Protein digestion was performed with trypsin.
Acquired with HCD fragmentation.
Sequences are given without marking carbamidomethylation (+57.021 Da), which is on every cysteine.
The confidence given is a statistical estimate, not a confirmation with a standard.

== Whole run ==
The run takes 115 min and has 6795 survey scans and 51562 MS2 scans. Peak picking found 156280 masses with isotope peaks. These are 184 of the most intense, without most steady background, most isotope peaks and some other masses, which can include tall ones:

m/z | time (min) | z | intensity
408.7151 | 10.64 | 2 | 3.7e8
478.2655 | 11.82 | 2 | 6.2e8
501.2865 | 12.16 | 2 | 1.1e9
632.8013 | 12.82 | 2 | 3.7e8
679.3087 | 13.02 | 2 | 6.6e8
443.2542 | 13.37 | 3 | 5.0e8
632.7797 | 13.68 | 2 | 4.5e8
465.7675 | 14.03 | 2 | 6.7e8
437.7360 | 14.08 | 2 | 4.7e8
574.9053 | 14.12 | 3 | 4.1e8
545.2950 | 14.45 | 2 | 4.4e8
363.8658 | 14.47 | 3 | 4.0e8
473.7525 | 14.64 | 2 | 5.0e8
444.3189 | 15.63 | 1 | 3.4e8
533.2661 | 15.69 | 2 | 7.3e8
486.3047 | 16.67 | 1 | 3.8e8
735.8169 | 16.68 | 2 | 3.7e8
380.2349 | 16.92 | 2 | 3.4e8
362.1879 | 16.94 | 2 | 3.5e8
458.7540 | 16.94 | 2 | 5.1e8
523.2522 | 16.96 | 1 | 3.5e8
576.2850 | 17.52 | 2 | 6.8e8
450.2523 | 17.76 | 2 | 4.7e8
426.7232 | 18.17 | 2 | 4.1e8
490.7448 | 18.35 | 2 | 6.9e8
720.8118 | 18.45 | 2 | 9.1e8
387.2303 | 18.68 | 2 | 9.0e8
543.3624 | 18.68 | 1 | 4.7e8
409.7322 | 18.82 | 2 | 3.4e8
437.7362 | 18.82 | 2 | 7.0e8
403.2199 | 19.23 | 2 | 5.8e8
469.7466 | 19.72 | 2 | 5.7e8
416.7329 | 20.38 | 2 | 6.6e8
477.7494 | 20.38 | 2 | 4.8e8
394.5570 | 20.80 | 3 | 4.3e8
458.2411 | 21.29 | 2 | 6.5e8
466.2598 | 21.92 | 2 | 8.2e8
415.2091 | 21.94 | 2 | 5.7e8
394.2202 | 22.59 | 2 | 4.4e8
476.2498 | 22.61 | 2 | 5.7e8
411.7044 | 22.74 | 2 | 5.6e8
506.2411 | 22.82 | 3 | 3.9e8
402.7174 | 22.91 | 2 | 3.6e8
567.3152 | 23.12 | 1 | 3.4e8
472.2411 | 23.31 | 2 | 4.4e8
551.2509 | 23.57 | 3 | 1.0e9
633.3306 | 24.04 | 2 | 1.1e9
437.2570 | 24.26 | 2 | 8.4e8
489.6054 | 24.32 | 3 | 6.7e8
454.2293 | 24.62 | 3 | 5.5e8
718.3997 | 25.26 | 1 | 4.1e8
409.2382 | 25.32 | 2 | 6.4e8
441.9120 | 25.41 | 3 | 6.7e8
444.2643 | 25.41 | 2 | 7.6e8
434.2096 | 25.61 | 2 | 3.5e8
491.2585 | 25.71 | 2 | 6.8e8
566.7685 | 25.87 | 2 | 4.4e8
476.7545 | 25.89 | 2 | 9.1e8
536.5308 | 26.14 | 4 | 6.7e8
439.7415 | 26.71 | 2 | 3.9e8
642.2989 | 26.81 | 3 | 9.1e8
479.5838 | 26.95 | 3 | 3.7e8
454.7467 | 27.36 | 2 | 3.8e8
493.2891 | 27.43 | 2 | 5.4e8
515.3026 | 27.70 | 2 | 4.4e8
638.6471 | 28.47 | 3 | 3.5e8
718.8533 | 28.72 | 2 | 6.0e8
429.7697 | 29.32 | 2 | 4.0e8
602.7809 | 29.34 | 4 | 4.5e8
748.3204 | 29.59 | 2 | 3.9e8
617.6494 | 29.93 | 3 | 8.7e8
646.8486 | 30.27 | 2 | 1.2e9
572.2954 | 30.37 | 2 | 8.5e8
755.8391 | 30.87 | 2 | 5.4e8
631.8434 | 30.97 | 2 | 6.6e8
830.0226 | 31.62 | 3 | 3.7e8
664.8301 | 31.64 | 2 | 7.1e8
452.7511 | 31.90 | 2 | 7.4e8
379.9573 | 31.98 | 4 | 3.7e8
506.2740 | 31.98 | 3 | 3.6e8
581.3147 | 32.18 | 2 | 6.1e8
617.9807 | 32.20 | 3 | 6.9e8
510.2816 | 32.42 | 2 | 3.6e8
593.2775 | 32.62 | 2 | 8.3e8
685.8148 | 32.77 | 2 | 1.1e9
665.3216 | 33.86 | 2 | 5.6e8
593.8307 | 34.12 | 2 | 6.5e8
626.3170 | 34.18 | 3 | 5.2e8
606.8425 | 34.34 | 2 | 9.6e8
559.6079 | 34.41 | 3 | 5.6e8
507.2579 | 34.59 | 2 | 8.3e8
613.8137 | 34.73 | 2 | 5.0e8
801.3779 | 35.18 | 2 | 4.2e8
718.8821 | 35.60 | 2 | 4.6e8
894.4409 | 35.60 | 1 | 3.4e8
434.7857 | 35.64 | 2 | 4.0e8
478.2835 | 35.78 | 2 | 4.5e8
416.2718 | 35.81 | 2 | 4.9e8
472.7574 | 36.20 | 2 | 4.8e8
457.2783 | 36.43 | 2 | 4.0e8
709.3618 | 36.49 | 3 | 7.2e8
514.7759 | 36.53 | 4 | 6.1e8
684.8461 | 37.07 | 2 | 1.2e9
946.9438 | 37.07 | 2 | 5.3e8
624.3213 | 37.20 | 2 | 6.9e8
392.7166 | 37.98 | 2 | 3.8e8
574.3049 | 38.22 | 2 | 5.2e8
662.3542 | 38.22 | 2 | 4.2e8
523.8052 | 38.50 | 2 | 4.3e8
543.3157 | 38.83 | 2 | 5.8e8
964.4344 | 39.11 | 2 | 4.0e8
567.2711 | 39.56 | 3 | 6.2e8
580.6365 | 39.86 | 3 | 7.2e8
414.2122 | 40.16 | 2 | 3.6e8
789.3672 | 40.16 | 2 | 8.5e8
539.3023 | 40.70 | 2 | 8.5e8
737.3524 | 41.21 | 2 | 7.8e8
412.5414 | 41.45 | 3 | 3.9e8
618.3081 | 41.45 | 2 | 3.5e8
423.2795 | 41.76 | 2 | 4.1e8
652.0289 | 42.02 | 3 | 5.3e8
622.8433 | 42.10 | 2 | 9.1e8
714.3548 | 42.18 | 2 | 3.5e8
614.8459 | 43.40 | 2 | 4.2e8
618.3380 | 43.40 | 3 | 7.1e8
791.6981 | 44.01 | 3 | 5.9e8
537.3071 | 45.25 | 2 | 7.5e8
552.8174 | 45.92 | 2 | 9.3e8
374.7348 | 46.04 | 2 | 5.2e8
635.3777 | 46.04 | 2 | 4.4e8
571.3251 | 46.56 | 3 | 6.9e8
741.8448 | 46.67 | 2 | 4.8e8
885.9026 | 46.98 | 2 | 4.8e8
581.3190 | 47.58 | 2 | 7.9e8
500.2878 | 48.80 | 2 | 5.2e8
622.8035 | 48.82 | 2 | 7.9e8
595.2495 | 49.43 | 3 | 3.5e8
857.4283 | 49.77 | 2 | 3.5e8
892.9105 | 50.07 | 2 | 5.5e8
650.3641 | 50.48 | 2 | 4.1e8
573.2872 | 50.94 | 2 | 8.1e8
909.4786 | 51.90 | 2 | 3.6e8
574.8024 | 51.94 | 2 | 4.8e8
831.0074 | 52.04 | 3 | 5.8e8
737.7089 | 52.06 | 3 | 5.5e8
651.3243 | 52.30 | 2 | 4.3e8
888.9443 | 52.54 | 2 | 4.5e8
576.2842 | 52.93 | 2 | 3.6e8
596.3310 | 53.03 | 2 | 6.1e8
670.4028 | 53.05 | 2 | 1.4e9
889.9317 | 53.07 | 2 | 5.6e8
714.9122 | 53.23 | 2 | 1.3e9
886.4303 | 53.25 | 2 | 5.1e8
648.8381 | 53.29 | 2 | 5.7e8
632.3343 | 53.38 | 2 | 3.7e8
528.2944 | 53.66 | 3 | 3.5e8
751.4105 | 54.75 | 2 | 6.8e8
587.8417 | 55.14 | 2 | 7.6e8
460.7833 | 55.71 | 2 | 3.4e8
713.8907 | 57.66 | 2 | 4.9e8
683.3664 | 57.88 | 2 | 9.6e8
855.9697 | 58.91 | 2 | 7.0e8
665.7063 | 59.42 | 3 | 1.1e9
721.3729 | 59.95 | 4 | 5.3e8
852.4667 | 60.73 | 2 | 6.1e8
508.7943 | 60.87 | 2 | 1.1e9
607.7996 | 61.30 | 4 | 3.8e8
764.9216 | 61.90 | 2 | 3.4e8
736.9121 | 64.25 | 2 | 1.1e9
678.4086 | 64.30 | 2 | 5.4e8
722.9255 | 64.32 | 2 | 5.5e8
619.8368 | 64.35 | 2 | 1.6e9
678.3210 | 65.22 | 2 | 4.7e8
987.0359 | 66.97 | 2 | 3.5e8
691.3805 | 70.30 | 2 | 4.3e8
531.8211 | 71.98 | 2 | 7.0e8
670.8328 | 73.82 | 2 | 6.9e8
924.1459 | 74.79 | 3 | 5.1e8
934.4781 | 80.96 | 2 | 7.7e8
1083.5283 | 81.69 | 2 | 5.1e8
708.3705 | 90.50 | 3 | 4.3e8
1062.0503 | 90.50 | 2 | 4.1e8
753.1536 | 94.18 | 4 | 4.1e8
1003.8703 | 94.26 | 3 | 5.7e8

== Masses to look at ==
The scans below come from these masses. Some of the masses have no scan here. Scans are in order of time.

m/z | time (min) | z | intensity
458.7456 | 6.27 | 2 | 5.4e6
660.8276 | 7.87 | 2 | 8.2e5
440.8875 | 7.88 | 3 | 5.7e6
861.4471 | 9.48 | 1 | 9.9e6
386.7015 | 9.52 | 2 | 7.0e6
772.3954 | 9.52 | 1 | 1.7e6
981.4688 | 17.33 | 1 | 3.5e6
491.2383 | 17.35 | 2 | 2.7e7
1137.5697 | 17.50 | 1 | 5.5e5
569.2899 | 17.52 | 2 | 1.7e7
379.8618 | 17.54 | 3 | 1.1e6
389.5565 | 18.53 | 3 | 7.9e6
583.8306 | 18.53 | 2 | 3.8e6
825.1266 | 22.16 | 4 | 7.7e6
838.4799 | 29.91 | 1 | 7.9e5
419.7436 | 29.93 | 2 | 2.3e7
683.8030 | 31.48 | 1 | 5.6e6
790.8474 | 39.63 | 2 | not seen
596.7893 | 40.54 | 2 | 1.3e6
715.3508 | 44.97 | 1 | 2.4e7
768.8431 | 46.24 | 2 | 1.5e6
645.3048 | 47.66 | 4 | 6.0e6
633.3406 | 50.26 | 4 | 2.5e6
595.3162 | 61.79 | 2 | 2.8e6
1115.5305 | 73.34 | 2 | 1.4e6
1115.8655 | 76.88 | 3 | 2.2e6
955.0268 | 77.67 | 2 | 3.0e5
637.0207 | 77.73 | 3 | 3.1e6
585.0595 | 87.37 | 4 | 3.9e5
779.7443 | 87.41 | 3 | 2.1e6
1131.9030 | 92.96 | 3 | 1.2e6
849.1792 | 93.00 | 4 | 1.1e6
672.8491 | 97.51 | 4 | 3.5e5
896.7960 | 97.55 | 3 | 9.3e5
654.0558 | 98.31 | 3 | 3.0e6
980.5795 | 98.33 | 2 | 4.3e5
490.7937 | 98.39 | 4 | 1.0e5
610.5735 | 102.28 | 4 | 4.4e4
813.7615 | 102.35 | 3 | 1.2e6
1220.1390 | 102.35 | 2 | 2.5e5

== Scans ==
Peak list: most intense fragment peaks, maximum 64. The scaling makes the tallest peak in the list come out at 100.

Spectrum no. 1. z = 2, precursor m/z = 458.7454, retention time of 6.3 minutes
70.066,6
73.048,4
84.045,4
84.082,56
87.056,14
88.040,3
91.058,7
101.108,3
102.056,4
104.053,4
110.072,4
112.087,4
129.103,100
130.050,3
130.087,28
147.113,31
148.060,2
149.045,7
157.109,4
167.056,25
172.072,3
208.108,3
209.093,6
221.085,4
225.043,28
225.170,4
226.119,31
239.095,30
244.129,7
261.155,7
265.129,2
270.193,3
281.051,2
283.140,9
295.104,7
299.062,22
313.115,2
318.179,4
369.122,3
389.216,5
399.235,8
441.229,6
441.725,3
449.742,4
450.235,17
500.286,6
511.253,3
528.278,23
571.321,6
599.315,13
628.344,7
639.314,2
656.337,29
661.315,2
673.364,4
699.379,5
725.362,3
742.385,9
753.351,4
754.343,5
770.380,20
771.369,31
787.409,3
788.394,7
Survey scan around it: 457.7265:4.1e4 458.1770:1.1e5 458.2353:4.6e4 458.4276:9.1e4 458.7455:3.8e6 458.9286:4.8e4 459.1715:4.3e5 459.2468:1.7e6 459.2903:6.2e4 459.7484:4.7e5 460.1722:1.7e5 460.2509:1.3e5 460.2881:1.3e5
Best hit: RLEEAGNK
Confidence in the match: 0.99
Peak labels: 84.045 [Imm-E-H2O], 84.082 [Imm-K-NH3], 87.056 [Imm-N], 101.108 [Imm-K], 102.056 [Imm-E], 112.087 [Imm-R-NH3], 129.103 [y1-H2O+], 130.087 [y1-NH3+], 147.113 [y1+], 244.129 [y2-NH3+], 261.155 [y2+], 270.193 [b2+], 318.179 [y3+], 389.216 [y4+], 399.235 [b3+], 449.742 [p-H2O++], 450.235 [p-NH3++], 500.286 [a4+], 511.253 [b4-NH3+], 528.278 [b4+], 571.321 [a5+], 599.315 [b5+], 628.344 [a6+], 639.314 [b6-NH3+], 656.337 [b6+], 742.385 [a7+], 753.351 [b7-NH3+], 770.380 [b7+]

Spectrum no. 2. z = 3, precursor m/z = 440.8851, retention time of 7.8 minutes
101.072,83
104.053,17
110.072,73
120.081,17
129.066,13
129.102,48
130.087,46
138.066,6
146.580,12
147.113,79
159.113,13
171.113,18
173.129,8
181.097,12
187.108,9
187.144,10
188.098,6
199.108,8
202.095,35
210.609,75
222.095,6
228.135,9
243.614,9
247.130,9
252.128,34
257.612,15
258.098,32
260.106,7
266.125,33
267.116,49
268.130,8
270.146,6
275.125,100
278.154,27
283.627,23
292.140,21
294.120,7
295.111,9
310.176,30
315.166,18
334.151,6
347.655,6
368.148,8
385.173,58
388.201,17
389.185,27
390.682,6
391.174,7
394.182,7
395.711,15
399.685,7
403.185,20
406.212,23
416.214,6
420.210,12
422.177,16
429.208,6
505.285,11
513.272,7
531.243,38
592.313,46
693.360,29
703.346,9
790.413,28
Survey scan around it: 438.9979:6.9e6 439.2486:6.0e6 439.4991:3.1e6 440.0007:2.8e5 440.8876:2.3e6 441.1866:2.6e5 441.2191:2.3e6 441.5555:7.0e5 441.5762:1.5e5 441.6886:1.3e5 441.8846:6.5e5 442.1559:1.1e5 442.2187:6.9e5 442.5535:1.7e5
Best hit: HHQQPTSVQMK
Confidence in the match: 0.90
Peak labels: 101.072 [Imm-Q], 104.053 [Imm-M], 110.072 [Imm-H], 129.102 [y1-H2O+], 130.087 [y1-NH3+], 138.066 [b2++], 147.113 [y1+], 159.113 [int(SV-CO)], 171.113 [int(PT-CO)], 181.097 [int(PT-H2O)], 187.108 [int(SV)], 199.108 [int(PT)], 202.095 [b3++], 228.135 [int(VQ)], 247.130 [a2+], 257.612 [b4-NH3++], 260.106 [int(QM)], 266.125 [b4++], 275.125 [b2+], 278.154 [y2+], 315.166 [int(SVQ)], 385.173 [b3-H2O+], 388.201 [y3-H2O+], 389.185 [y3-NH3+], 394.182 [int(HQQ)], 395.711 [y7++], 399.685 [b7-H2O++], 403.185 [b3+], 406.212 [y3+], 416.214 [int(TSVQ)], 505.285 [y4+], 531.243 [b4+], 592.313 [y5+], 693.360 [y6+], 790.413 [y7+]

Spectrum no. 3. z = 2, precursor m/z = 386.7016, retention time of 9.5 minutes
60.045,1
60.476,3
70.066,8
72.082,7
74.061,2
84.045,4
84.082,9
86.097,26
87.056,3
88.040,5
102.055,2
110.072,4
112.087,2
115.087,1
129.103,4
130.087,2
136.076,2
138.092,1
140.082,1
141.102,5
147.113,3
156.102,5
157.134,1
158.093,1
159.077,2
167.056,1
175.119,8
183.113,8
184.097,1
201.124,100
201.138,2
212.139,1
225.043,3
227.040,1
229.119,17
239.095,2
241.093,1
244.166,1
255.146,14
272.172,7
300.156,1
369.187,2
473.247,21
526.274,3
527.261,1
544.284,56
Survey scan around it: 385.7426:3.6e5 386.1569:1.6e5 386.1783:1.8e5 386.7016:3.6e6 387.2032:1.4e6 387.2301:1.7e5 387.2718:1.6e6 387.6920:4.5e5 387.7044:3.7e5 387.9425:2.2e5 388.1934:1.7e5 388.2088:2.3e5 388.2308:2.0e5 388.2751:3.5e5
Best hit: DLASNPR
Confidence in the match: 0.85
Other candidates: something unlisted, probability 0.15
Peak labels: 60.045 [Imm-S], 70.066 [Imm-P], 86.097 [Imm-L/I], 87.056 [Imm-N], 88.040 [a1+], 112.087 [Imm-R-NH3], 158.093 [y1-NH3+], 159.077 [int(AS)], 175.119 [y1+], 201.124 [a2+], 229.119 [b2+], 255.146 [y2-NH3+], 272.172 [y2+], 300.156 [b3+], 369.187 [y3-NH3+], 473.247 [y4+], 526.274 [y5-H2O+], 527.261 [y5-NH3+], 544.284 [y5+]

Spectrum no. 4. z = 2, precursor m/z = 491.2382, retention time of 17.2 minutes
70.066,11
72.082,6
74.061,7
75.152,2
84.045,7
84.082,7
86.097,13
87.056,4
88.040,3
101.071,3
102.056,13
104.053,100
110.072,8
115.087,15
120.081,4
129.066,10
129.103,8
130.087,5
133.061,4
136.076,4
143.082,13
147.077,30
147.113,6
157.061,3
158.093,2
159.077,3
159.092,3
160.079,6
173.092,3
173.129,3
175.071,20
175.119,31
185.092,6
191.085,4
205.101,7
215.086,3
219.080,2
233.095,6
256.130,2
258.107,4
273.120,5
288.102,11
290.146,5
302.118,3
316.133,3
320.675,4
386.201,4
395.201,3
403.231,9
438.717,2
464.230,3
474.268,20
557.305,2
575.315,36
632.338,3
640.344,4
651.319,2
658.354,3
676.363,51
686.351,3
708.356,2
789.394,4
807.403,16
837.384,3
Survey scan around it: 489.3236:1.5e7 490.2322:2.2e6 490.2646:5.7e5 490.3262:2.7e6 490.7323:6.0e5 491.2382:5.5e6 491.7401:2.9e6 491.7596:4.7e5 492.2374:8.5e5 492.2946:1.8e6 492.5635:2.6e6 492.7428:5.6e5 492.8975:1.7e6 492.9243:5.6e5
Best hit: SSMTTAIDR
Confidence in the match: 0.99
Peak labels: 74.061 [Imm-T], 86.097 [Imm-L/I], 88.040 [Imm-D], 104.053 [Imm-M], 147.077 [a2+], 157.061 [b2-H2O+], 158.093 [y1-NH3+], 173.092 [int(TA)], 175.071 [b2+], 175.119 [y1+], 191.085 [int(SM-CO)], 205.101 [int(MT-CO)], 215.086 [int(MT-H2O)], 219.080 [int(SM)], 233.095 [int(MT)], 273.120 [y2-NH3+], 288.102 [b3-H2O+], 290.146 [y2+], 386.201 [y3-NH3+], 395.201 [y7-H2O++], 403.231 [y3+], 438.717 [y8-H2O++], 474.268 [y4+], 557.305 [y5-H2O+], 575.315 [y5+], 658.354 [y6-H2O+], 676.363 [y6+], 789.394 [y7-H2O+], 807.403 [y7+]

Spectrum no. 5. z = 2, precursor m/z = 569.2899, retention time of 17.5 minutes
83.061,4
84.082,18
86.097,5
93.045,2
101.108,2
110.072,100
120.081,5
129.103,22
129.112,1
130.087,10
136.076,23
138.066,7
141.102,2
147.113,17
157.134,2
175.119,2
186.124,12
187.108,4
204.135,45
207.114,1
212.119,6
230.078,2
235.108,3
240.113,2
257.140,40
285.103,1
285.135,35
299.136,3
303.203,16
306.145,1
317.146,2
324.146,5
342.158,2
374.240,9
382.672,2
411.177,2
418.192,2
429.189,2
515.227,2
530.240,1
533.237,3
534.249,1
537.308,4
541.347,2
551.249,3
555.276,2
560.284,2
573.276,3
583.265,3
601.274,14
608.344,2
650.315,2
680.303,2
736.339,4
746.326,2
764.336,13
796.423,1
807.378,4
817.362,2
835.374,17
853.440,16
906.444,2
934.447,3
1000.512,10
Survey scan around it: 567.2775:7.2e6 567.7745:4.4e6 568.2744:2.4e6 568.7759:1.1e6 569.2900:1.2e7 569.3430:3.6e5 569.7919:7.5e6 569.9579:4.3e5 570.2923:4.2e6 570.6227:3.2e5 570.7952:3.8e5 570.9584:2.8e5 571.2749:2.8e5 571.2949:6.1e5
Best hit: HFGSTAYAVGK
Confidence in the match: 0.99
Peak labels: 84.082 [Imm-K-NH3], 101.108 [Imm-K], 110.072 [Imm-H], 120.081 [Imm-F], 129.103 [y1-H2O+], 130.087 [y1-NH3+], 136.076 [Imm-Y], 147.113 [y1+], 186.124 [y2-H2O+], 187.108 [y2-NH3+], 204.135 [y2+], 207.114 [int(AY-CO)], 235.108 [int(AY)], 257.140 [a2+], 285.135 [b2+], 303.203 [y3+], 306.145 [int(AYA)], 317.146 [int(GSTA)], 324.146 [b3-H2O+], 342.158 [b3+], 374.240 [y4+], 382.672 [b7++], 411.177 [b4-H2O+], 418.192 [b8++], 429.189 [b4+], 530.240 [b5+], 537.308 [y5+], 560.284 [p-H2O++], 573.276 [a6+], 583.265 [b6-H2O+], 601.274 [b6+], 608.344 [y6+], 736.339 [a7+], 746.326 [b7-H2O+], 764.336 [b7+], 796.423 [y8+], 807.378 [a8+], 817.362 [b8-H2O+], 835.374 [b8+], 853.440 [y9+], 906.444 [a9+], 934.447 [b9+], 1000.512 [y10+]

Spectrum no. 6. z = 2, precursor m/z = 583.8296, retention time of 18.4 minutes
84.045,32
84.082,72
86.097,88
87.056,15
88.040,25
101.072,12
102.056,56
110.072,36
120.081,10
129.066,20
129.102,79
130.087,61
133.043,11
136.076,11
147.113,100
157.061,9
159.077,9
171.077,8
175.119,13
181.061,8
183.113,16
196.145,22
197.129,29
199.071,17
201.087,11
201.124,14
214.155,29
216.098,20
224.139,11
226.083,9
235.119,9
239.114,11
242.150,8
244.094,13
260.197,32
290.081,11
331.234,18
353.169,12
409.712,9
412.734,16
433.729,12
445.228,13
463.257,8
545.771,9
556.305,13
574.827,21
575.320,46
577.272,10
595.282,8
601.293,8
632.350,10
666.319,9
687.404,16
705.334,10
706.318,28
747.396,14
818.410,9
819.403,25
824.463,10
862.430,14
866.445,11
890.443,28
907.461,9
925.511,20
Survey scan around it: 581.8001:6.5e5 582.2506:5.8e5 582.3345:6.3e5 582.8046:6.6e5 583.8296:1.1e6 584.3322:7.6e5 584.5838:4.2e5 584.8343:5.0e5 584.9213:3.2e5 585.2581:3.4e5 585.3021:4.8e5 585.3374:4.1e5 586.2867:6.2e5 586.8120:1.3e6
Best hit: QLTHNEIALK
Confidence in the match: 0.99
Peak labels: 84.045 [Imm-E-H2O], 84.082 [Imm-K-NH3], 86.097 [Imm-L/I], 87.056 [Imm-N], 101.072 [a1+], 102.056 [Imm-E], 110.072 [Imm-H], 129.102 [y1-H2O+], 130.087 [y1-NH3+], 147.113 [y1+], 214.155 [a2+], 216.098 [int(NE-CO)], 224.139 [b2-H2O+], 226.083 [int(NE-H2O)], 239.114 [int(TH)], 242.150 [b2+], 244.094 [int(NE)], 260.197 [y2+], 331.234 [y3+], 353.169 [b6-H2O++], 409.712 [b7-H2O++], 412.734 [y7++], 445.228 [b8-H2O++], 463.257 [y8++], 574.827 [p-H2O++], 575.320 [p-NH3++], 577.272 [b5-NH3+], 687.404 [y6+], 705.334 [b6-H2O+], 706.318 [b6-NH3+], 818.410 [b7-H2O+], 819.403 [b7-NH3+], 824.463 [y7+], 890.443 [b8-NH3+], 907.461 [b8+], 925.511 [y8+]

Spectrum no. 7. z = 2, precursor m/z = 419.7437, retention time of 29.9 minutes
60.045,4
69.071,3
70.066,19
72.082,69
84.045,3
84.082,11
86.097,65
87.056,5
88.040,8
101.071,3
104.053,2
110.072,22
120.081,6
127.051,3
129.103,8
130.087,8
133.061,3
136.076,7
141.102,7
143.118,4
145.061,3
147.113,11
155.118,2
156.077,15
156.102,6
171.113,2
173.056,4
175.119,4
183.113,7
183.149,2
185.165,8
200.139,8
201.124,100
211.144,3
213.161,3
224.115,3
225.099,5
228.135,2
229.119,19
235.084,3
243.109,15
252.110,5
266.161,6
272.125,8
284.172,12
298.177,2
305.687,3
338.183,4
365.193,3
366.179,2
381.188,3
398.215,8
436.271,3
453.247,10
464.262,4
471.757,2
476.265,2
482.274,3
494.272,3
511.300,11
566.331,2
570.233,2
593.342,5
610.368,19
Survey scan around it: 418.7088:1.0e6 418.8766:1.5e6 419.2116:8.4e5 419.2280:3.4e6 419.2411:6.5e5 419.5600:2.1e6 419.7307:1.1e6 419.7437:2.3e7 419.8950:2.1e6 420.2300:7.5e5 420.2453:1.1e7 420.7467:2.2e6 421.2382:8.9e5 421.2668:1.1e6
Best hit: DIVLNHK
Confidence in the match: 0.98
Peak labels: 72.082 [Imm-V], 84.082 [Imm-K-NH3], 86.097 [Imm-L/I], 87.056 [Imm-N], 88.040 [a1+], 110.072 [Imm-H], 129.103 [y1-H2O+], 130.087 [y1-NH3+], 147.113 [y1+], 185.165 [int(IV-CO)], 200.139 [int(LN-CO)], 201.124 [a2+], 213.161 [int(IV)], 224.115 [int(NH-CO)], 228.135 [int(LN)], 229.119 [b2+], 252.110 [int(NH)], 266.161 [y2-H2O+], 284.172 [y2+], 305.687 [y5++], 365.193 [int(LNH)], 381.188 [y3-NH3+], 398.215 [y3+], 464.262 [int(VLNH)], 494.272 [y4-NH3+], 511.300 [y4+], 593.342 [y5-NH3+], 610.368 [y5+]

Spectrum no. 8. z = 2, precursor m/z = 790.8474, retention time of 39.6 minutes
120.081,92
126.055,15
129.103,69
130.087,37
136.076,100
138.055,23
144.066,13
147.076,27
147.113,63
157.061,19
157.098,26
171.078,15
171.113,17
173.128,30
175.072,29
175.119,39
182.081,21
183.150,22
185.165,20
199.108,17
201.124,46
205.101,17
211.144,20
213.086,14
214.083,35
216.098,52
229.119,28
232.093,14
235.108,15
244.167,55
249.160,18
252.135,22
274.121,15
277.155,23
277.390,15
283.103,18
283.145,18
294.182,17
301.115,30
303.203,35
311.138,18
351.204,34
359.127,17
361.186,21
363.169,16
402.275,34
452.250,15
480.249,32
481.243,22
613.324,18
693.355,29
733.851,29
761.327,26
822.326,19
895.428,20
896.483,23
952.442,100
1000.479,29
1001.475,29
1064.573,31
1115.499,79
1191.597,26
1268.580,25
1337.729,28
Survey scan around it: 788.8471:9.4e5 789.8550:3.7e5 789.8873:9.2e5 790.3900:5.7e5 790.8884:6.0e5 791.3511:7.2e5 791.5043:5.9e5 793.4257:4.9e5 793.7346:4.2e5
Best hit: SSGSFYGSN[Deamidated]NVEGFK
Confidence in the match: 0.90
Other candidates: SSGSFYGSNN[Deamidated]VEGFK, probability 0.05
Peak labels (first sequence): 120.081 [Imm-F], 129.103 [y1-H2O+], 130.087 [y1-NH3+], 136.076 [Imm-Y], 147.076 [a2+], 147.113 [y1+], 157.061 [b2-H2O+], 175.072 [b2+], 201.124 [int(VE-CO)], 214.083 [b3-H2O+], 229.119 [int(VE)], 232.093 [b3+], 235.108 [int(SF)], 277.155 [y2-NH3+], 283.145 [int(FY-CO)], 294.182 [y2+], 301.115 [b4-H2O+], 311.138 [int(FY)], 351.204 [y3+], 480.249 [y4+], 693.355 [y6+], 895.428 [y8+], 952.442 [y9+], 1115.499 [y10+]

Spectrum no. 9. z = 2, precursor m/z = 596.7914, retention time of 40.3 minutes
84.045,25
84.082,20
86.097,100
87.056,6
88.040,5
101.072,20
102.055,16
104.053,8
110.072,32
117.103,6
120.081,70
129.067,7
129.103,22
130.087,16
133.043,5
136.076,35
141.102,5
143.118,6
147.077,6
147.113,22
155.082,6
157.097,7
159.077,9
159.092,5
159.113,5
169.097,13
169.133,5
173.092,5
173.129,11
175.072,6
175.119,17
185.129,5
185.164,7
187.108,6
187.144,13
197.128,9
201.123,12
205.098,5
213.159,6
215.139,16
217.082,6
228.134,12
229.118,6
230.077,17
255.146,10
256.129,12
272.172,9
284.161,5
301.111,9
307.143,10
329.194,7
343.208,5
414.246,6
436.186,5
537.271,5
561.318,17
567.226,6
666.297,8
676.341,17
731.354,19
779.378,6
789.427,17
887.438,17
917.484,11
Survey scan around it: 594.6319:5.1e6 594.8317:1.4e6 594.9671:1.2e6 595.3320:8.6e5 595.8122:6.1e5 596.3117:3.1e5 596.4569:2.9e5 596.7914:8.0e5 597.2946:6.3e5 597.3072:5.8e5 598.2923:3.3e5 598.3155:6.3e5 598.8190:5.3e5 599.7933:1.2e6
Best hit: DGGALIVMECK
Confidence in the match: 0.90
Other candidates: TGFGVCIEGPR, probability 0.05
Peak labels (first sequence): 84.045 [Imm-E-H2O], 84.082 [Imm-K-NH3], 86.097 [Imm-L/I], 88.040 [a1+], 102.055 [Imm-E], 104.053 [Imm-M], 129.103 [y1-H2O+], 130.087 [y1-NH3+], 133.043 [Imm-C(cam)], 147.113 [y1+], 230.077 [b3+], 301.111 [b4+], 307.143 [y2+], 436.186 [y3+], 567.226 [y4+], 666.297 [y5+], 779.378 [y6+]

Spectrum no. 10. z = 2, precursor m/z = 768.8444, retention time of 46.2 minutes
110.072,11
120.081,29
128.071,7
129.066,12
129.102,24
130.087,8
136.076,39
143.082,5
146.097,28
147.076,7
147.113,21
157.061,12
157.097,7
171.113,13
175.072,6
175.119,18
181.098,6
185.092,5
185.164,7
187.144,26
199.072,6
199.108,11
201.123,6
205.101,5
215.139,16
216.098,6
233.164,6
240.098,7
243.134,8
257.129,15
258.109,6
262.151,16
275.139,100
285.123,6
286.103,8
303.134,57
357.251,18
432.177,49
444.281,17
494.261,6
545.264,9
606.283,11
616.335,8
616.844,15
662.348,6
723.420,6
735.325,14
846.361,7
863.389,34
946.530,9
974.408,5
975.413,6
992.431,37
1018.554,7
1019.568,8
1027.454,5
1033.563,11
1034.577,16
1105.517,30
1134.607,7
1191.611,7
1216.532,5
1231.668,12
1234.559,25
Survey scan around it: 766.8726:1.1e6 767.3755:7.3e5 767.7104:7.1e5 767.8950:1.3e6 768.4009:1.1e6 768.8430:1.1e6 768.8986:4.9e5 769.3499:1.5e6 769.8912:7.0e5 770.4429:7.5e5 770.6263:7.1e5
Best hit: [Delta:H(2)C(2)]-EFELEQENTESR
Confidence in the match: 0.90
Peak labels: 120.081 [Imm-F], 128.071 [a1+], 175.119 [y1+], 215.139 [int(EL-CO)], 216.098 [int(NT)], 240.098 [int(EQ-H2O)], 243.134 [int(EL)], 258.109 [int(EQ)], 262.151 [y2+], 275.139 [a2+], 285.123 [b2-H2O+], 303.134 [b2+], 432.177 [b3+], 545.264 [b4+], 606.283 [y5+], 735.325 [y6+], 846.361 [y7-NH3+], 863.389 [y7+], 974.408 [y8-H2O+], 975.413 [y8-NH3+], 992.431 [y8+], 1105.517 [y9+], 1234.559 [y10+]

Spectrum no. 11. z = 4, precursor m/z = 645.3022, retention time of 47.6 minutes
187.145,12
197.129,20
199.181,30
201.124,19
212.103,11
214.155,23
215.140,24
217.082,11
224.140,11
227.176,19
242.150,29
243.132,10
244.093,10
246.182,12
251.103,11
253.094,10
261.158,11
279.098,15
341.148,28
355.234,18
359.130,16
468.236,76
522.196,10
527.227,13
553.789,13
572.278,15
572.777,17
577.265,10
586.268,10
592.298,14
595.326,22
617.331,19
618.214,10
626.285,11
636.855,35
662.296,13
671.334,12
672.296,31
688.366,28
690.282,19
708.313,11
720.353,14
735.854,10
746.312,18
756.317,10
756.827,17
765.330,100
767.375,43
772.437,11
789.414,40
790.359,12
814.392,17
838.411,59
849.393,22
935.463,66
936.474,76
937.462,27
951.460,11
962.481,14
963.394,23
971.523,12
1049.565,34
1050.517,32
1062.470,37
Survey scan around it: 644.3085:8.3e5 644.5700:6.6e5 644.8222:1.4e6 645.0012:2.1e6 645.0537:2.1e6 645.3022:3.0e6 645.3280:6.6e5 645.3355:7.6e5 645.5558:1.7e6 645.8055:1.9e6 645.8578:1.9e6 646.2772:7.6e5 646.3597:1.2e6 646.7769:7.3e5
Best hit: YDSDHKPNTIGDADLPAGDWYVK with an M+1 precursor
Confidence in the match: 0.98
Peak labels: 244.093 [int(GDA)], 246.182 [y2+], 251.103 [a2+], 279.098 [b2+], 341.148 [int(PAGD)], 468.236 [y8++], 522.196 [int(GDWY)], 527.227 [int(PAGDW)], 577.265 [b10-H2O++], 586.268 [b10++], 595.326 [y4+], 618.214 [b5+], 672.296 [b12++], 746.312 [b6+], 765.330 [b14++], 767.375 [y6+], 838.411 [y7+], 935.463 [y8+], 936.474 [y8+ iso1]

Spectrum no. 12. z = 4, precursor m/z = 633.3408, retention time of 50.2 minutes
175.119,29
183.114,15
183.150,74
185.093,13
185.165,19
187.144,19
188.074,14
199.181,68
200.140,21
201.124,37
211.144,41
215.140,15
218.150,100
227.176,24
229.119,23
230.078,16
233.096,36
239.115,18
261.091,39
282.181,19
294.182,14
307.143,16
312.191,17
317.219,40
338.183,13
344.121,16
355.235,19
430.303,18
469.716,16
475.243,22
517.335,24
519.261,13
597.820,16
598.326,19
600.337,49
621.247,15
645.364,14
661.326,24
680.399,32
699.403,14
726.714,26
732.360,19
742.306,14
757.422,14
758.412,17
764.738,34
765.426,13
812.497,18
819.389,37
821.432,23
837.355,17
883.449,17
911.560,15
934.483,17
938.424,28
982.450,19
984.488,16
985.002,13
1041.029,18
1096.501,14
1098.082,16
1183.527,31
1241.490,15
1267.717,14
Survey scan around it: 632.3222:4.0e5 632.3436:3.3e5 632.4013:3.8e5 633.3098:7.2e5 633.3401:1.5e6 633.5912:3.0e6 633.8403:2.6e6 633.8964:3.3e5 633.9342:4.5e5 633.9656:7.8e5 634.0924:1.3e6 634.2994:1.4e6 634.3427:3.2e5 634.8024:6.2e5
Best hit: no reliable match

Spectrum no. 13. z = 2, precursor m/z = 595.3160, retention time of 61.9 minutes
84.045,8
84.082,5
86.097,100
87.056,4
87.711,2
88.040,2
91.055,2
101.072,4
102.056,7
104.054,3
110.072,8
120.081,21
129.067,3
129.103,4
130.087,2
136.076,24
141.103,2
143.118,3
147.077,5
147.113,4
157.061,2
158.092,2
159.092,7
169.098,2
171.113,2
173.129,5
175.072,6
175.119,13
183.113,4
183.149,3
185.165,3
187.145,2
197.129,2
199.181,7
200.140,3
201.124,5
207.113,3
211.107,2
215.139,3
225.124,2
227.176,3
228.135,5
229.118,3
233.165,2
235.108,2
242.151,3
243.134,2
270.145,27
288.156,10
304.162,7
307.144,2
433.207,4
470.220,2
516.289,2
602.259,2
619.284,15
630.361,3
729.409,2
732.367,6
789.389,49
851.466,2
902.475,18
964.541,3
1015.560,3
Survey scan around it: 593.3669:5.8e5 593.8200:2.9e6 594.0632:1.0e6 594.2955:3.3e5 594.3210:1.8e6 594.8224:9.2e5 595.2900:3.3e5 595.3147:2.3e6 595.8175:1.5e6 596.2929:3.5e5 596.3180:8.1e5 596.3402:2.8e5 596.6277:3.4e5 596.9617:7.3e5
Best hit: SSLLGLWEER
Confidence in the match: 0.99
Peak labels: 84.045 [Imm-E-H2O], 86.097 [Imm-L/I], 102.056 [Imm-E], 143.118 [int(LG-CO)], 147.077 [a2+], 157.061 [b2-H2O+], 158.092 [y1-NH3+], 159.092 [Imm-W], 171.113 [int(LG)], 173.129 [int(SL-CO)], 175.072 [b2+], 175.119 [y1+], 183.113 [int(SL-H2O)], 199.181 [int(LL-CO)], 201.124 [int(SL)], 227.176 [int(LL)], 270.145 [b3-H2O+], 288.156 [b3+], 304.162 [y2+], 433.207 [y3+], 602.259 [y4-NH3+], 619.284 [y4+], 732.367 [y5+], 789.389 [y6+], 902.475 [y7+], 1015.560 [y8+]

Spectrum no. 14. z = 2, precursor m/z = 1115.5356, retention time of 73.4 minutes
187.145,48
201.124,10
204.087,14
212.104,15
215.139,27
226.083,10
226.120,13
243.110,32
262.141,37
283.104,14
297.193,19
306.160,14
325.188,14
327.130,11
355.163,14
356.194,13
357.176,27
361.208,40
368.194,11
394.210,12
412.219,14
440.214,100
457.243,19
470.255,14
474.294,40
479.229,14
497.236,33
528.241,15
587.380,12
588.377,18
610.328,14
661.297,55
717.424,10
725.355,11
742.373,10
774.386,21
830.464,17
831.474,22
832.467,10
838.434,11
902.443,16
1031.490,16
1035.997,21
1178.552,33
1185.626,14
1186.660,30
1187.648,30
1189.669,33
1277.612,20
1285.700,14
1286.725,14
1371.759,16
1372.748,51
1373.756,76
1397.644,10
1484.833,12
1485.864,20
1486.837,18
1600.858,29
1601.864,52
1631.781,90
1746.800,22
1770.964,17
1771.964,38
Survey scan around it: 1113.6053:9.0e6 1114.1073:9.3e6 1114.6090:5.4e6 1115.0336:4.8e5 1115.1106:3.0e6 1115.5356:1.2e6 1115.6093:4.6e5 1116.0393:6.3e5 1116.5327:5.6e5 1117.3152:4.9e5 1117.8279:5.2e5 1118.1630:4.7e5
Best hit: SAPGGIDPQEVFEQLPEEMR with an M+1 precursor
Confidence in the match: 0.99
Peak labels: 306.160 [y2+], 661.297 [y5+], 774.386 [y6+], 902.443 [y7+], 1031.490 [y8+], 1035.997 [y18++], 1178.552 [y9+], 1277.612 [y10+], 1631.781 [y13+], 1746.800 [y14+]

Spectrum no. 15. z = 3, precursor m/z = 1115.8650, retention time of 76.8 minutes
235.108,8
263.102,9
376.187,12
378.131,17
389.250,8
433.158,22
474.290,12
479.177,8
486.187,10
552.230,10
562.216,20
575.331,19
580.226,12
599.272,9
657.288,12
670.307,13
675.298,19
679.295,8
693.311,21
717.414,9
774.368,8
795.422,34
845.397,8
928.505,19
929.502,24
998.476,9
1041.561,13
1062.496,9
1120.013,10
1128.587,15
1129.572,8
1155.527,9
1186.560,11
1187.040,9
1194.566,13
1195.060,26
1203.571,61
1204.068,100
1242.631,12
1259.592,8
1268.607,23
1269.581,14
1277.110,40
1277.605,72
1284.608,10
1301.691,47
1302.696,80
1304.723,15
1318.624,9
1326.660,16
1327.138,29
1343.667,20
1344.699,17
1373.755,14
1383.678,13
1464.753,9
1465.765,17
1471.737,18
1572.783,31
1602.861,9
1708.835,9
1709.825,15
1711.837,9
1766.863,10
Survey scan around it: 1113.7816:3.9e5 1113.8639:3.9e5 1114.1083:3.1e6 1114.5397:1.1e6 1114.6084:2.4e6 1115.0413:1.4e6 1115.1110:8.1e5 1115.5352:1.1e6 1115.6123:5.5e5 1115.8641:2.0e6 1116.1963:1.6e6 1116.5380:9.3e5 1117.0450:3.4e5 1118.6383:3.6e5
Best hit: TTDDFLVFPANENN[Deamidated]GHTQTNSFVGYWITR
Confidence in the match: 0.65
Other candidates: TTDDFLVFPAN[Deamidated]ENNGHTQTNSFVGYWITR, probability 0.10; TTDDFLVFPANEN[Deamidated]NGHTQTNSFVGYWITR, probability 0.10
Peak labels (first sequence): 235.108 [int(SF)], 263.102 [int(DF)], 376.187 [int(DFL)], 378.131 [int(DDF)], 389.250 [y3+], 433.158 [b4+], 479.177 [int(TDDF)], 552.230 [a5+], 562.216 [b5-H2O+], 575.331 [y4+], 580.226 [b5+], 675.298 [b6-H2O+], 693.311 [b6+], 774.368 [b7-H2O+], 795.422 [y6+], 998.476 [y17++], 1041.561 [y8+], 1120.013 [y19++], 1128.587 [y9+], 1155.527 [y20++], 1195.060 [y21-H2O++], 1203.571 [b11-H2O+], 1204.068 [y21++], 1242.631 [y10+], 1268.607 [y22-H2O++], 1277.605 [y22++], 1318.624 [y23-NH3++], 1326.660 [y11-NH3+], 1327.138 [y23++], 1343.667 [y11+], 1383.678 [y24++], 1471.737 [y12+], 1572.783 [y13+], 1709.825 [y14+], 1766.863 [y15+]

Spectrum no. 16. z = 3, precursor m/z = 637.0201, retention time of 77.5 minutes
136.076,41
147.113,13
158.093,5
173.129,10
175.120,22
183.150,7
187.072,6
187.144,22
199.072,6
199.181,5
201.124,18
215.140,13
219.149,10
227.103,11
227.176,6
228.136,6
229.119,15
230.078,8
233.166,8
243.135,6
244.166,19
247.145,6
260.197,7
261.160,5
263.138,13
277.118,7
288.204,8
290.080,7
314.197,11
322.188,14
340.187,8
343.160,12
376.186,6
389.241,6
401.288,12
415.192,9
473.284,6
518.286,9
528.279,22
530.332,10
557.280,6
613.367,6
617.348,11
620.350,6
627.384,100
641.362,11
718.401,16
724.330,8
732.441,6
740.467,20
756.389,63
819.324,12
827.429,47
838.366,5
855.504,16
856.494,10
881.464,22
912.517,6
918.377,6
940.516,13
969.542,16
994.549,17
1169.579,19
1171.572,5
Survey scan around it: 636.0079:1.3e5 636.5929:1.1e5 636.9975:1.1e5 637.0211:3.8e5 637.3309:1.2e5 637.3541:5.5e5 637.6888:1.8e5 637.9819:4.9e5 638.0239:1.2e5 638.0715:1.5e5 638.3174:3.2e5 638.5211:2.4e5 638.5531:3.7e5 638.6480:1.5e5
Best hit: REEIIDALNDLPELIR
Confidence in the match: 0.99
Peak labels: 158.093 [y1-NH3+], 175.120 [y1+], 187.072 [int(DA)], 199.181 [int(II-CO)], 201.124 [int(ID-CO)], 227.103 [int(PE)], 227.176 [int(II)], 228.136 [int(LN)], 229.119 [int(ID)], 230.078 [int(ND)], 243.135 [int(EI)], 288.204 [y2+], 314.197 [y5++], 340.187 [int(LPE)], 343.160 [int(LND)], 401.288 [y3+], 415.192 [b3+], 528.279 [b4+], 530.332 [y4+], 613.367 [a5+], 627.384 [y5+], 641.362 [b5+], 740.467 [y6+], 756.389 [b6+], 827.429 [b7+], 855.504 [y7+], 912.517 [a8+], 940.516 [b8+], 969.542 [y8+], 1169.579 [b10+]
Apparently also in the isolation window: TLEGECEVLYTVEEIK/3 at m/z 637.98, with 147.113 [y1+], 215.140 [b2+], 260.197 [y2+], 389.241 [y3+], 518.286 [y4+], 617.348 [y5+], 718.401 [y6+], 819.324 [b7+], 881.464 [y7+], 994.549 [y8+]

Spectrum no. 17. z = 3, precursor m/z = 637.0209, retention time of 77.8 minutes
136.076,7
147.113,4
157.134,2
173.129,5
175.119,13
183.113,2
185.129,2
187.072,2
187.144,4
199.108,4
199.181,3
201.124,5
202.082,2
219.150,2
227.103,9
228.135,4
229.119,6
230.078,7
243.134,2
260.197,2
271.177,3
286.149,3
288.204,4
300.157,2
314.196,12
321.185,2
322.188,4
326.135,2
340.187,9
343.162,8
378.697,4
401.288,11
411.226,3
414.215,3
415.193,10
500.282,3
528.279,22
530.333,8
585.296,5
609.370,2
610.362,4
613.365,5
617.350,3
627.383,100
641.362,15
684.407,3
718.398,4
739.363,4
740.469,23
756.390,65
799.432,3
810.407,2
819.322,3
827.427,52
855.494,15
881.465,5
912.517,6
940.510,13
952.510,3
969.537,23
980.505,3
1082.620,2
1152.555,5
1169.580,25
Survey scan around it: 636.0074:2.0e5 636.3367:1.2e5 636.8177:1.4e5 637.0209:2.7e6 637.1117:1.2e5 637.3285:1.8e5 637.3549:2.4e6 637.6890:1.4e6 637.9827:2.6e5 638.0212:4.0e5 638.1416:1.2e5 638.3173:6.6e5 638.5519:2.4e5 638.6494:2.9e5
Same precursor as scan 16 and at about the same time. The peaks in common include that scan's y2+, y3+, y4+, y5+, y5++, y6+, y7+ and y8+.
Best hit: REEIIDALNDLPELIR
Confidence in the match: 0.99
Peak labels: 157.134 [int(AL-CO)], 175.119 [y1+], 185.129 [int(AL)], 187.072 [int(DA)], 199.108 [int(PE-CO)], 201.124 [int(ID-CO)], 202.082 [int(ND-CO)], 227.103 [int(PE)], 228.135 [int(LN)], 229.119 [int(ID)], 230.078 [int(ND)], 243.134 [int(EI)], 271.177 [y2-NH3+], 286.149 [b2+], 288.204 [y2+], 300.157 [int(IDA)], 314.196 [y5++], 321.185 [b5++], 340.187 [int(LPE)], 343.162 [int(LND)], 378.697 [b6++], 401.288 [y3+], 414.215 [b7++], 415.193 [b3+], 500.282 [a4+], 528.279 [b4+], 530.333 [y4+], 585.296 [b10++], 609.370 [y5-H2O+], 610.362 [y5-NH3+], 613.365 [a5+], 627.383 [y5+], 641.362 [b5+], 739.363 [b6-NH3+], 740.469 [y6+], 756.390 [b6+], 799.432 [a7+], 810.407 [b7-NH3+], 827.427 [b7+], 855.494 [y7+], 912.517 [a8+], 940.510 [b8+], 952.510 [y8-NH3+], 969.537 [y8+], 1082.620 [y9+], 1152.555 [b10-NH3+], 1169.580 [b10+]
Apparently also in the isolation window: TLEGECEVLYTVEEIK/3 at m/z 637.98, with 147.113 [y1+], 260.197 [y2+], 617.350 [y5+], 718.398 [y6+], 819.322 [b7+], 881.465 [y7+]

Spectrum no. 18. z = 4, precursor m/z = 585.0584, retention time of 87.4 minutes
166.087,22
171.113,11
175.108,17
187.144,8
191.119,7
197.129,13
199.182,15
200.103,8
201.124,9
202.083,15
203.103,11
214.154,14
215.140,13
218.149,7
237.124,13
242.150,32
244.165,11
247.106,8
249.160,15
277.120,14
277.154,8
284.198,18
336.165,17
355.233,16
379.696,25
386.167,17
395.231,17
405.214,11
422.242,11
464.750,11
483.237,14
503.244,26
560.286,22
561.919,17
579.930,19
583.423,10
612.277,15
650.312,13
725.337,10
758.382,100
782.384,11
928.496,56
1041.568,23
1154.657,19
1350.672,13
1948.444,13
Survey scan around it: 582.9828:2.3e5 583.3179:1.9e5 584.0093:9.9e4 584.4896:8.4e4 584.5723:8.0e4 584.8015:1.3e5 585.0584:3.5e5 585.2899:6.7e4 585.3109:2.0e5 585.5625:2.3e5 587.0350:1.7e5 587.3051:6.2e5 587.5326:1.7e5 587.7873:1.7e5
Best hit: TTSNVFEYLQLLGLPTHFEK
Confidence in the match: 0.90
Peak labels: 171.113 [int(LG)], 175.108 [a2+], 202.083 [int(SN)], 203.103 [b2+], 214.154 [int(LQ-CO)], 242.150 [int(LQ)], 249.160 [int(YL-CO)], 277.120 [int(FE)], 277.154 [int(YL)], 284.198 [int(LLG)], 336.165 [int(PTH)], 355.233 [int(LQL)], 379.696 [y6++], 386.167 [b4-H2O+], 405.214 [y3-H2O+], 464.750 [y8++], 483.237 [int(PTHF)], 503.244 [b5+], 560.286 [y4+], 612.277 [int(PTHFE)], 650.312 [b6+], 758.382 [y6+], 928.496 [y8+], 1041.568 [y9+], 1154.657 [y10+]

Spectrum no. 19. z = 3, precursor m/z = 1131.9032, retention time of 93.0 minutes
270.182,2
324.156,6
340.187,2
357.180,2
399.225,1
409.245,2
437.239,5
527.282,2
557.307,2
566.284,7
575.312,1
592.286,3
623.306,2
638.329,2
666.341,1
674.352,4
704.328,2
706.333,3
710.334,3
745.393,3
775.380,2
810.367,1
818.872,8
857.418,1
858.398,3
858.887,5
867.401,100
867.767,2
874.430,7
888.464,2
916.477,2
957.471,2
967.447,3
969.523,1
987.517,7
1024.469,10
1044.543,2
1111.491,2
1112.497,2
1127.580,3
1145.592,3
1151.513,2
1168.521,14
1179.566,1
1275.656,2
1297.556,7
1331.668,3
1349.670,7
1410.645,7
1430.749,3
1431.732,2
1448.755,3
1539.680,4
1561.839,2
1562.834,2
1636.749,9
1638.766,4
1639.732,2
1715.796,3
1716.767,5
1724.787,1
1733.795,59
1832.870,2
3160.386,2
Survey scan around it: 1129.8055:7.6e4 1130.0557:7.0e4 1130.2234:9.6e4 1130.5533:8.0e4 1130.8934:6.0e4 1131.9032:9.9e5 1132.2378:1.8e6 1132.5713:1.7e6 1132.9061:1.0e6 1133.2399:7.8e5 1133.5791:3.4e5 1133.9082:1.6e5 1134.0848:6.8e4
Best hit: AVLDQFAELGTFGVLVPPELEGSGFNNSQMAR
Confidence in the match: 0.99
Peak labels: 270.182 [int(GVL)], 324.156 [int(PPE)], 340.187 [int(PEL)], 357.180 [int(LDQ)], 399.225 [b4+], 437.239 [int(PPEL)], 527.282 [b5+], 566.284 [int(PPELE)], 592.286 [y5+], 623.306 [int(PPELEG)], 674.352 [b6+], 706.333 [y6+], 745.393 [b7+], 810.367 [y15-NH3++], 818.872 [y15++], 857.418 [b8-NH3+], 858.398 [y16-H2O++], 858.887 [y16-NH3++], 867.401 [y16++], 874.430 [b8+], 967.447 [y8+], 969.523 [b9-H2O+], 987.517 [b9+], 1024.469 [y9+], 1044.543 [b10+], 1111.491 [y10+], 1112.497 [y10+ iso1], 1127.580 [b11-H2O+], 1145.592 [b11+], 1168.521 [y11+], 1297.556 [y12+], 1331.668 [b13-H2O+], 1349.670 [b13+], 1410.645 [y13+], 1430.749 [b14-H2O+], 1431.732 [b14-NH3+], 1448.755 [b14+], 1539.680 [y14+], 1561.839 [b15+], 1562.834 [b15+ iso1], 1636.749 [y15+], 1715.796 [y16-H2O+], 1716.767 [y16-NH3+], 1733.795 [y16+], 1832.870 [y17+]

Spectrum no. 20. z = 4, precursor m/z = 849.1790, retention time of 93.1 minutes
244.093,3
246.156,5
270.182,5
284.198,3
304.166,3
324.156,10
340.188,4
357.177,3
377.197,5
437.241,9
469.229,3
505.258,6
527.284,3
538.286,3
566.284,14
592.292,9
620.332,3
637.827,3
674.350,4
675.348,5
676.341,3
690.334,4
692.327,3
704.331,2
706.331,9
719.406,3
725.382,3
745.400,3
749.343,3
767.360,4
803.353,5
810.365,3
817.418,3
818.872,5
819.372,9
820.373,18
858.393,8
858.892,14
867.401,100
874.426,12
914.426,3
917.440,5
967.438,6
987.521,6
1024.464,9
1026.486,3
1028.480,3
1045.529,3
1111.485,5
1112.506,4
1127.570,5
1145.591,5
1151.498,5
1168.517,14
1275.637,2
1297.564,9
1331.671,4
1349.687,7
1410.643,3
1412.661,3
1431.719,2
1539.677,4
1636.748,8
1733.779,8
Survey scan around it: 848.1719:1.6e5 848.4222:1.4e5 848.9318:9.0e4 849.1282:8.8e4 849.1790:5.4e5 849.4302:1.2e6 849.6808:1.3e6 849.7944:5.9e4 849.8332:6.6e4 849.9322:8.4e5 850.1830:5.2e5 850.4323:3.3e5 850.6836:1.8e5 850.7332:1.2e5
Same neutral mass as scan 19, at another charge and at about the same time. Shared peaks include scan 19's y11+, y12+, y13+, y14+, y15+, y15++, y16+ and y16++.
Best hit: AVLDQFAELGTFGVLVPPELEGSGFNNSQMAR
Confidence in the match: 0.99
Peak labels: 244.093 [int(DQ)], 246.156 [y2+], 270.182 [int(GVL)], 284.198 [b3+], 304.166 [int(FGV)], 324.156 [int(PPE)], 340.188 [int(PEL)], 357.177 [int(LDQ)], 377.197 [y3+], 437.241 [int(PPEL)], 469.229 [int(PELE)], 505.258 [y4+], 527.284 [b5+], 566.284 [int(PPELE)], 592.292 [y5+], 674.350 [b6+], 706.331 [y6+], 745.400 [b7+], 803.353 [y7-NH3+], 810.365 [y15-NH3++], 818.872 [y15++], 819.372 [y15++ iso1], 820.373 [y7+], 858.393 [y16-H2O++], 858.892 [y16-NH3++], 867.401 [y16++], 874.426 [b8+], 967.438 [y8+], 987.521 [b9+], 1024.464 [y9+], 1111.485 [y10+], 1127.570 [b11-H2O+], 1145.591 [b11+], 1151.498 [y11-NH3+], 1168.517 [y11+], 1275.637 [b12-NH3+], 1297.564 [y12+], 1331.671 [b13-H2O+], 1349.687 [b13+], 1410.643 [y13+], 1431.719 [b14-NH3+], 1539.677 [y14+], 1636.748 [y15+], 1733.779 [y16+]

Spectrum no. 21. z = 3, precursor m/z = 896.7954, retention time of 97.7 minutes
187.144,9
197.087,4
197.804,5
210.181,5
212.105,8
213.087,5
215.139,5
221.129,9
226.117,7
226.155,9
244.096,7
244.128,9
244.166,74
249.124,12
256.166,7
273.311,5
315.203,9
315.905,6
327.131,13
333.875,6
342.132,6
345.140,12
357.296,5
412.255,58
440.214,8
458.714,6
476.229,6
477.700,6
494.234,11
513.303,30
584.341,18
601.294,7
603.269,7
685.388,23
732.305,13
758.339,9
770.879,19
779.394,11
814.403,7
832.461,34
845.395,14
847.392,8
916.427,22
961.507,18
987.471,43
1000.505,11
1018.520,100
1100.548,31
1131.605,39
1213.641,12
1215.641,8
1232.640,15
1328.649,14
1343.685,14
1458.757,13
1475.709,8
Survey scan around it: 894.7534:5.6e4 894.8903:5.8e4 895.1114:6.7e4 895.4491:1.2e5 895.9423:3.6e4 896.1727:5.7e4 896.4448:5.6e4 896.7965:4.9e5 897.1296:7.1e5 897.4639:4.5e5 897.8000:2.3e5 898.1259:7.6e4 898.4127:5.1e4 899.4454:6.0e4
Best hit: DKTEEELAALLDQTLGEFTATPAPK
Confidence in the match: 0.99
Peak labels: 187.144 [int(TL-CO)], 215.139 [int(TL)], 221.129 [int(FT-CO)], 226.117 [b2-H2O+], 226.155 [y2-H2O+], 244.128 [b2+], 244.166 [y2+], 249.124 [int(FT)], 256.166 [int(LAA)], 315.203 [y3+], 327.131 [int(DQT-H2O)], 345.140 [int(DQT)], 412.255 [y4+], 458.714 [b8++], 494.234 [b9++], 513.303 [y5+], 584.341 [y6+], 603.269 [b5+], 685.388 [y7+], 732.305 [b6+], 770.879 [b14-NH3++], 779.394 [b14++], 832.461 [y8+], 845.395 [b7+], 916.427 [b8+], 961.507 [y9+], 987.471 [b9+], 1000.505 [y10-H2O+], 1018.520 [y10+], 1100.548 [b10+], 1131.605 [y11+], 1213.641 [b11+], 1215.641 [y12-NH3+], 1232.640 [y12+], 1328.649 [b12+], 1343.685 [y13-NH3+], 1475.709 [y14+]

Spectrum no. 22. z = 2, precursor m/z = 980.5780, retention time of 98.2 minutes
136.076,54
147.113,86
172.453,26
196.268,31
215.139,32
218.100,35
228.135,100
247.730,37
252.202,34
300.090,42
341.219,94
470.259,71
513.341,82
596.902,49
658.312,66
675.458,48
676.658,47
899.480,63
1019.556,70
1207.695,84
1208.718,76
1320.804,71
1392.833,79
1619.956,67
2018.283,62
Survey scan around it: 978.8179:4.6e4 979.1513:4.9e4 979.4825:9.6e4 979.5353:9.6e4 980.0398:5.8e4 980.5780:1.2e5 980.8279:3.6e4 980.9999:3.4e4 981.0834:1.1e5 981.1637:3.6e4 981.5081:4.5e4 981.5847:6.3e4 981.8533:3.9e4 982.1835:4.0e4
Best hit: NLIEVALHELLTTPVGIK
Confidence in the match: 0.90
Peak labels: 147.113 [y1+], 215.139 [int(LT)], 228.135 [b2+], 341.219 [b3+], 470.259 [b4+], 513.341 [y5+], 1019.556 [b9+]

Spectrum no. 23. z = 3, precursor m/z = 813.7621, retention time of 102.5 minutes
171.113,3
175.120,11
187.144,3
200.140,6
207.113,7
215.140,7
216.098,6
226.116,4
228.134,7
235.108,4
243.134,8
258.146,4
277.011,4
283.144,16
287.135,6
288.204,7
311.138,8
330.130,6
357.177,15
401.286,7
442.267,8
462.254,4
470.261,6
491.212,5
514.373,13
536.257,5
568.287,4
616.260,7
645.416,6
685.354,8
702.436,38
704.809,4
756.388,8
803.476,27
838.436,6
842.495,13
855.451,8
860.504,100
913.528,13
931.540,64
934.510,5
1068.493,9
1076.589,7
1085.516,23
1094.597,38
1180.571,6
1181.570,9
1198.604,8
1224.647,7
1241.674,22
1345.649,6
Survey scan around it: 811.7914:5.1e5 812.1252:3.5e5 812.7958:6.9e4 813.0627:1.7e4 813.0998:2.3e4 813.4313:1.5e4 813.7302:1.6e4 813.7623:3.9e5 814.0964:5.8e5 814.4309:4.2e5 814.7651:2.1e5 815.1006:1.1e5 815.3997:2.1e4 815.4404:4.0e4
Best hit: LENINTAVDDIFYAGTGMLLLR
Confidence in the match: 0.99
Peak labels: 171.113 [int(AV)], 175.120 [y1+], 200.140 [int(NI-CO)], 207.113 [int(YA-CO)], 215.140 [a2+], 216.098 [int(NT)], 228.134 [int(NI)], 235.108 [int(YA)], 243.134 [b2+], 283.144 [int(FY-CO)], 287.135 [int(NTA)], 288.204 [y2+], 311.138 [int(FY)], 330.130 [int(VDD)], 357.177 [b3+], 401.286 [y3+], 442.267 [a4+], 470.261 [b4+], 491.212 [int(DDIF)], 514.373 [y4+], 645.416 [y5+], 685.354 [b6+], 702.436 [y6+], 756.388 [b7+], 803.476 [y7+], 838.436 [b8-NH3+], 842.495 [y8-H2O+], 855.451 [b8+], 860.504 [y8+], 913.528 [y9-H2O+], 931.540 [y9+], 1068.493 [b10-NH3+], 1076.589 [y10-H2O+], 1085.516 [b10+], 1094.597 [y10+], 1181.570 [b11-NH3+], 1198.604 [b11+], 1224.647 [y11-NH3+], 1241.674 [y11+]

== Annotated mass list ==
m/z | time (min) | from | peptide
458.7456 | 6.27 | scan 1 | RLEEAGNK
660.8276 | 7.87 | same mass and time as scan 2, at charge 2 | HHQQPTSVQMK
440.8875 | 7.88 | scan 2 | HHQQPTSVQMK
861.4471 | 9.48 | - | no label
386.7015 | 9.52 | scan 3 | DLASNPR
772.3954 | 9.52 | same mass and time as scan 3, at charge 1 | DLASNPR
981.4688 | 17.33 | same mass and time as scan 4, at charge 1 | SSMTTAIDR
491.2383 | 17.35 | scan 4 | SSMTTAIDR
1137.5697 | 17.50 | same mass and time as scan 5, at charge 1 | HFGSTAYAVGK
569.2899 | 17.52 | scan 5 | HFGSTAYAVGK
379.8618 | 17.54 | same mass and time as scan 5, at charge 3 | HFGSTAYAVGK
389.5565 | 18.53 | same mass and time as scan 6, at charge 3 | QLTHNEIALK
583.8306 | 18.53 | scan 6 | QLTHNEIALK
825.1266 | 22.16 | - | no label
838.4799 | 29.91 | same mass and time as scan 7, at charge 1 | DIVLNHK
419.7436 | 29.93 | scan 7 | DIVLNHK
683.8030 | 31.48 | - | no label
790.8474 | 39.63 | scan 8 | SSGSFYGSN[Deamidated]NVEGFK (site uncertain)
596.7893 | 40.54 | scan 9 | DGGALIVMECK
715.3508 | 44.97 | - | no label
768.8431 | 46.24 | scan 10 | [Delta:H(2)C(2)]-EFELEQENTESR
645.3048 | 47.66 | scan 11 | YDSDHKPNTIGDADLPAGDWYVK with an M+1 precursor
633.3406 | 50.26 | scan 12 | no label
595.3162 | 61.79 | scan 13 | SSLLGLWEER
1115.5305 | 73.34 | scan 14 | SAPGGIDPQEVFEQLPEEMR with an M+1 precursor
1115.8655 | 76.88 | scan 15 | TTDDFLVFPANENN[Deamidated]GHTQTNSFVGYWITR (site uncertain)
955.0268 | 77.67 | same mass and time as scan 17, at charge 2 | REEIIDALNDLPELIR
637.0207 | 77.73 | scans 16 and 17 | REEIIDALNDLPELIR
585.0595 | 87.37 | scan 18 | TTSNVFEYLQLLGLPTHFEK
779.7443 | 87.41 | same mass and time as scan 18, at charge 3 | TTSNVFEYLQLLGLPTHFEK
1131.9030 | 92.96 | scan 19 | AVLDQFAELGTFGVLVPPELEGSGFNNSQMAR
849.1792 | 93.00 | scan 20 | AVLDQFAELGTFGVLVPPELEGSGFNNSQMAR
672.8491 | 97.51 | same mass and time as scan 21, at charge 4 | DKTEEELAALLDQTLGEFTATPAPK
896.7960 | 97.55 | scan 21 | DKTEEELAALLDQTLGEFTATPAPK
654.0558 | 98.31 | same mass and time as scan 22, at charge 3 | NLIEVALHELLTTPVGIK
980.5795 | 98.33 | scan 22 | NLIEVALHELLTTPVGIK
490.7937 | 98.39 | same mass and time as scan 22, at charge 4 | NLIEVALHELLTTPVGIK
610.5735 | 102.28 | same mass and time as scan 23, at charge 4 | LENINTAVDDIFYAGTGMLLLR
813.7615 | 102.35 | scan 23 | LENINTAVDDIFYAGTGMLLLR
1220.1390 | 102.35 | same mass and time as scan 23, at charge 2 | LENINTAVDDIFYAGTGMLLLR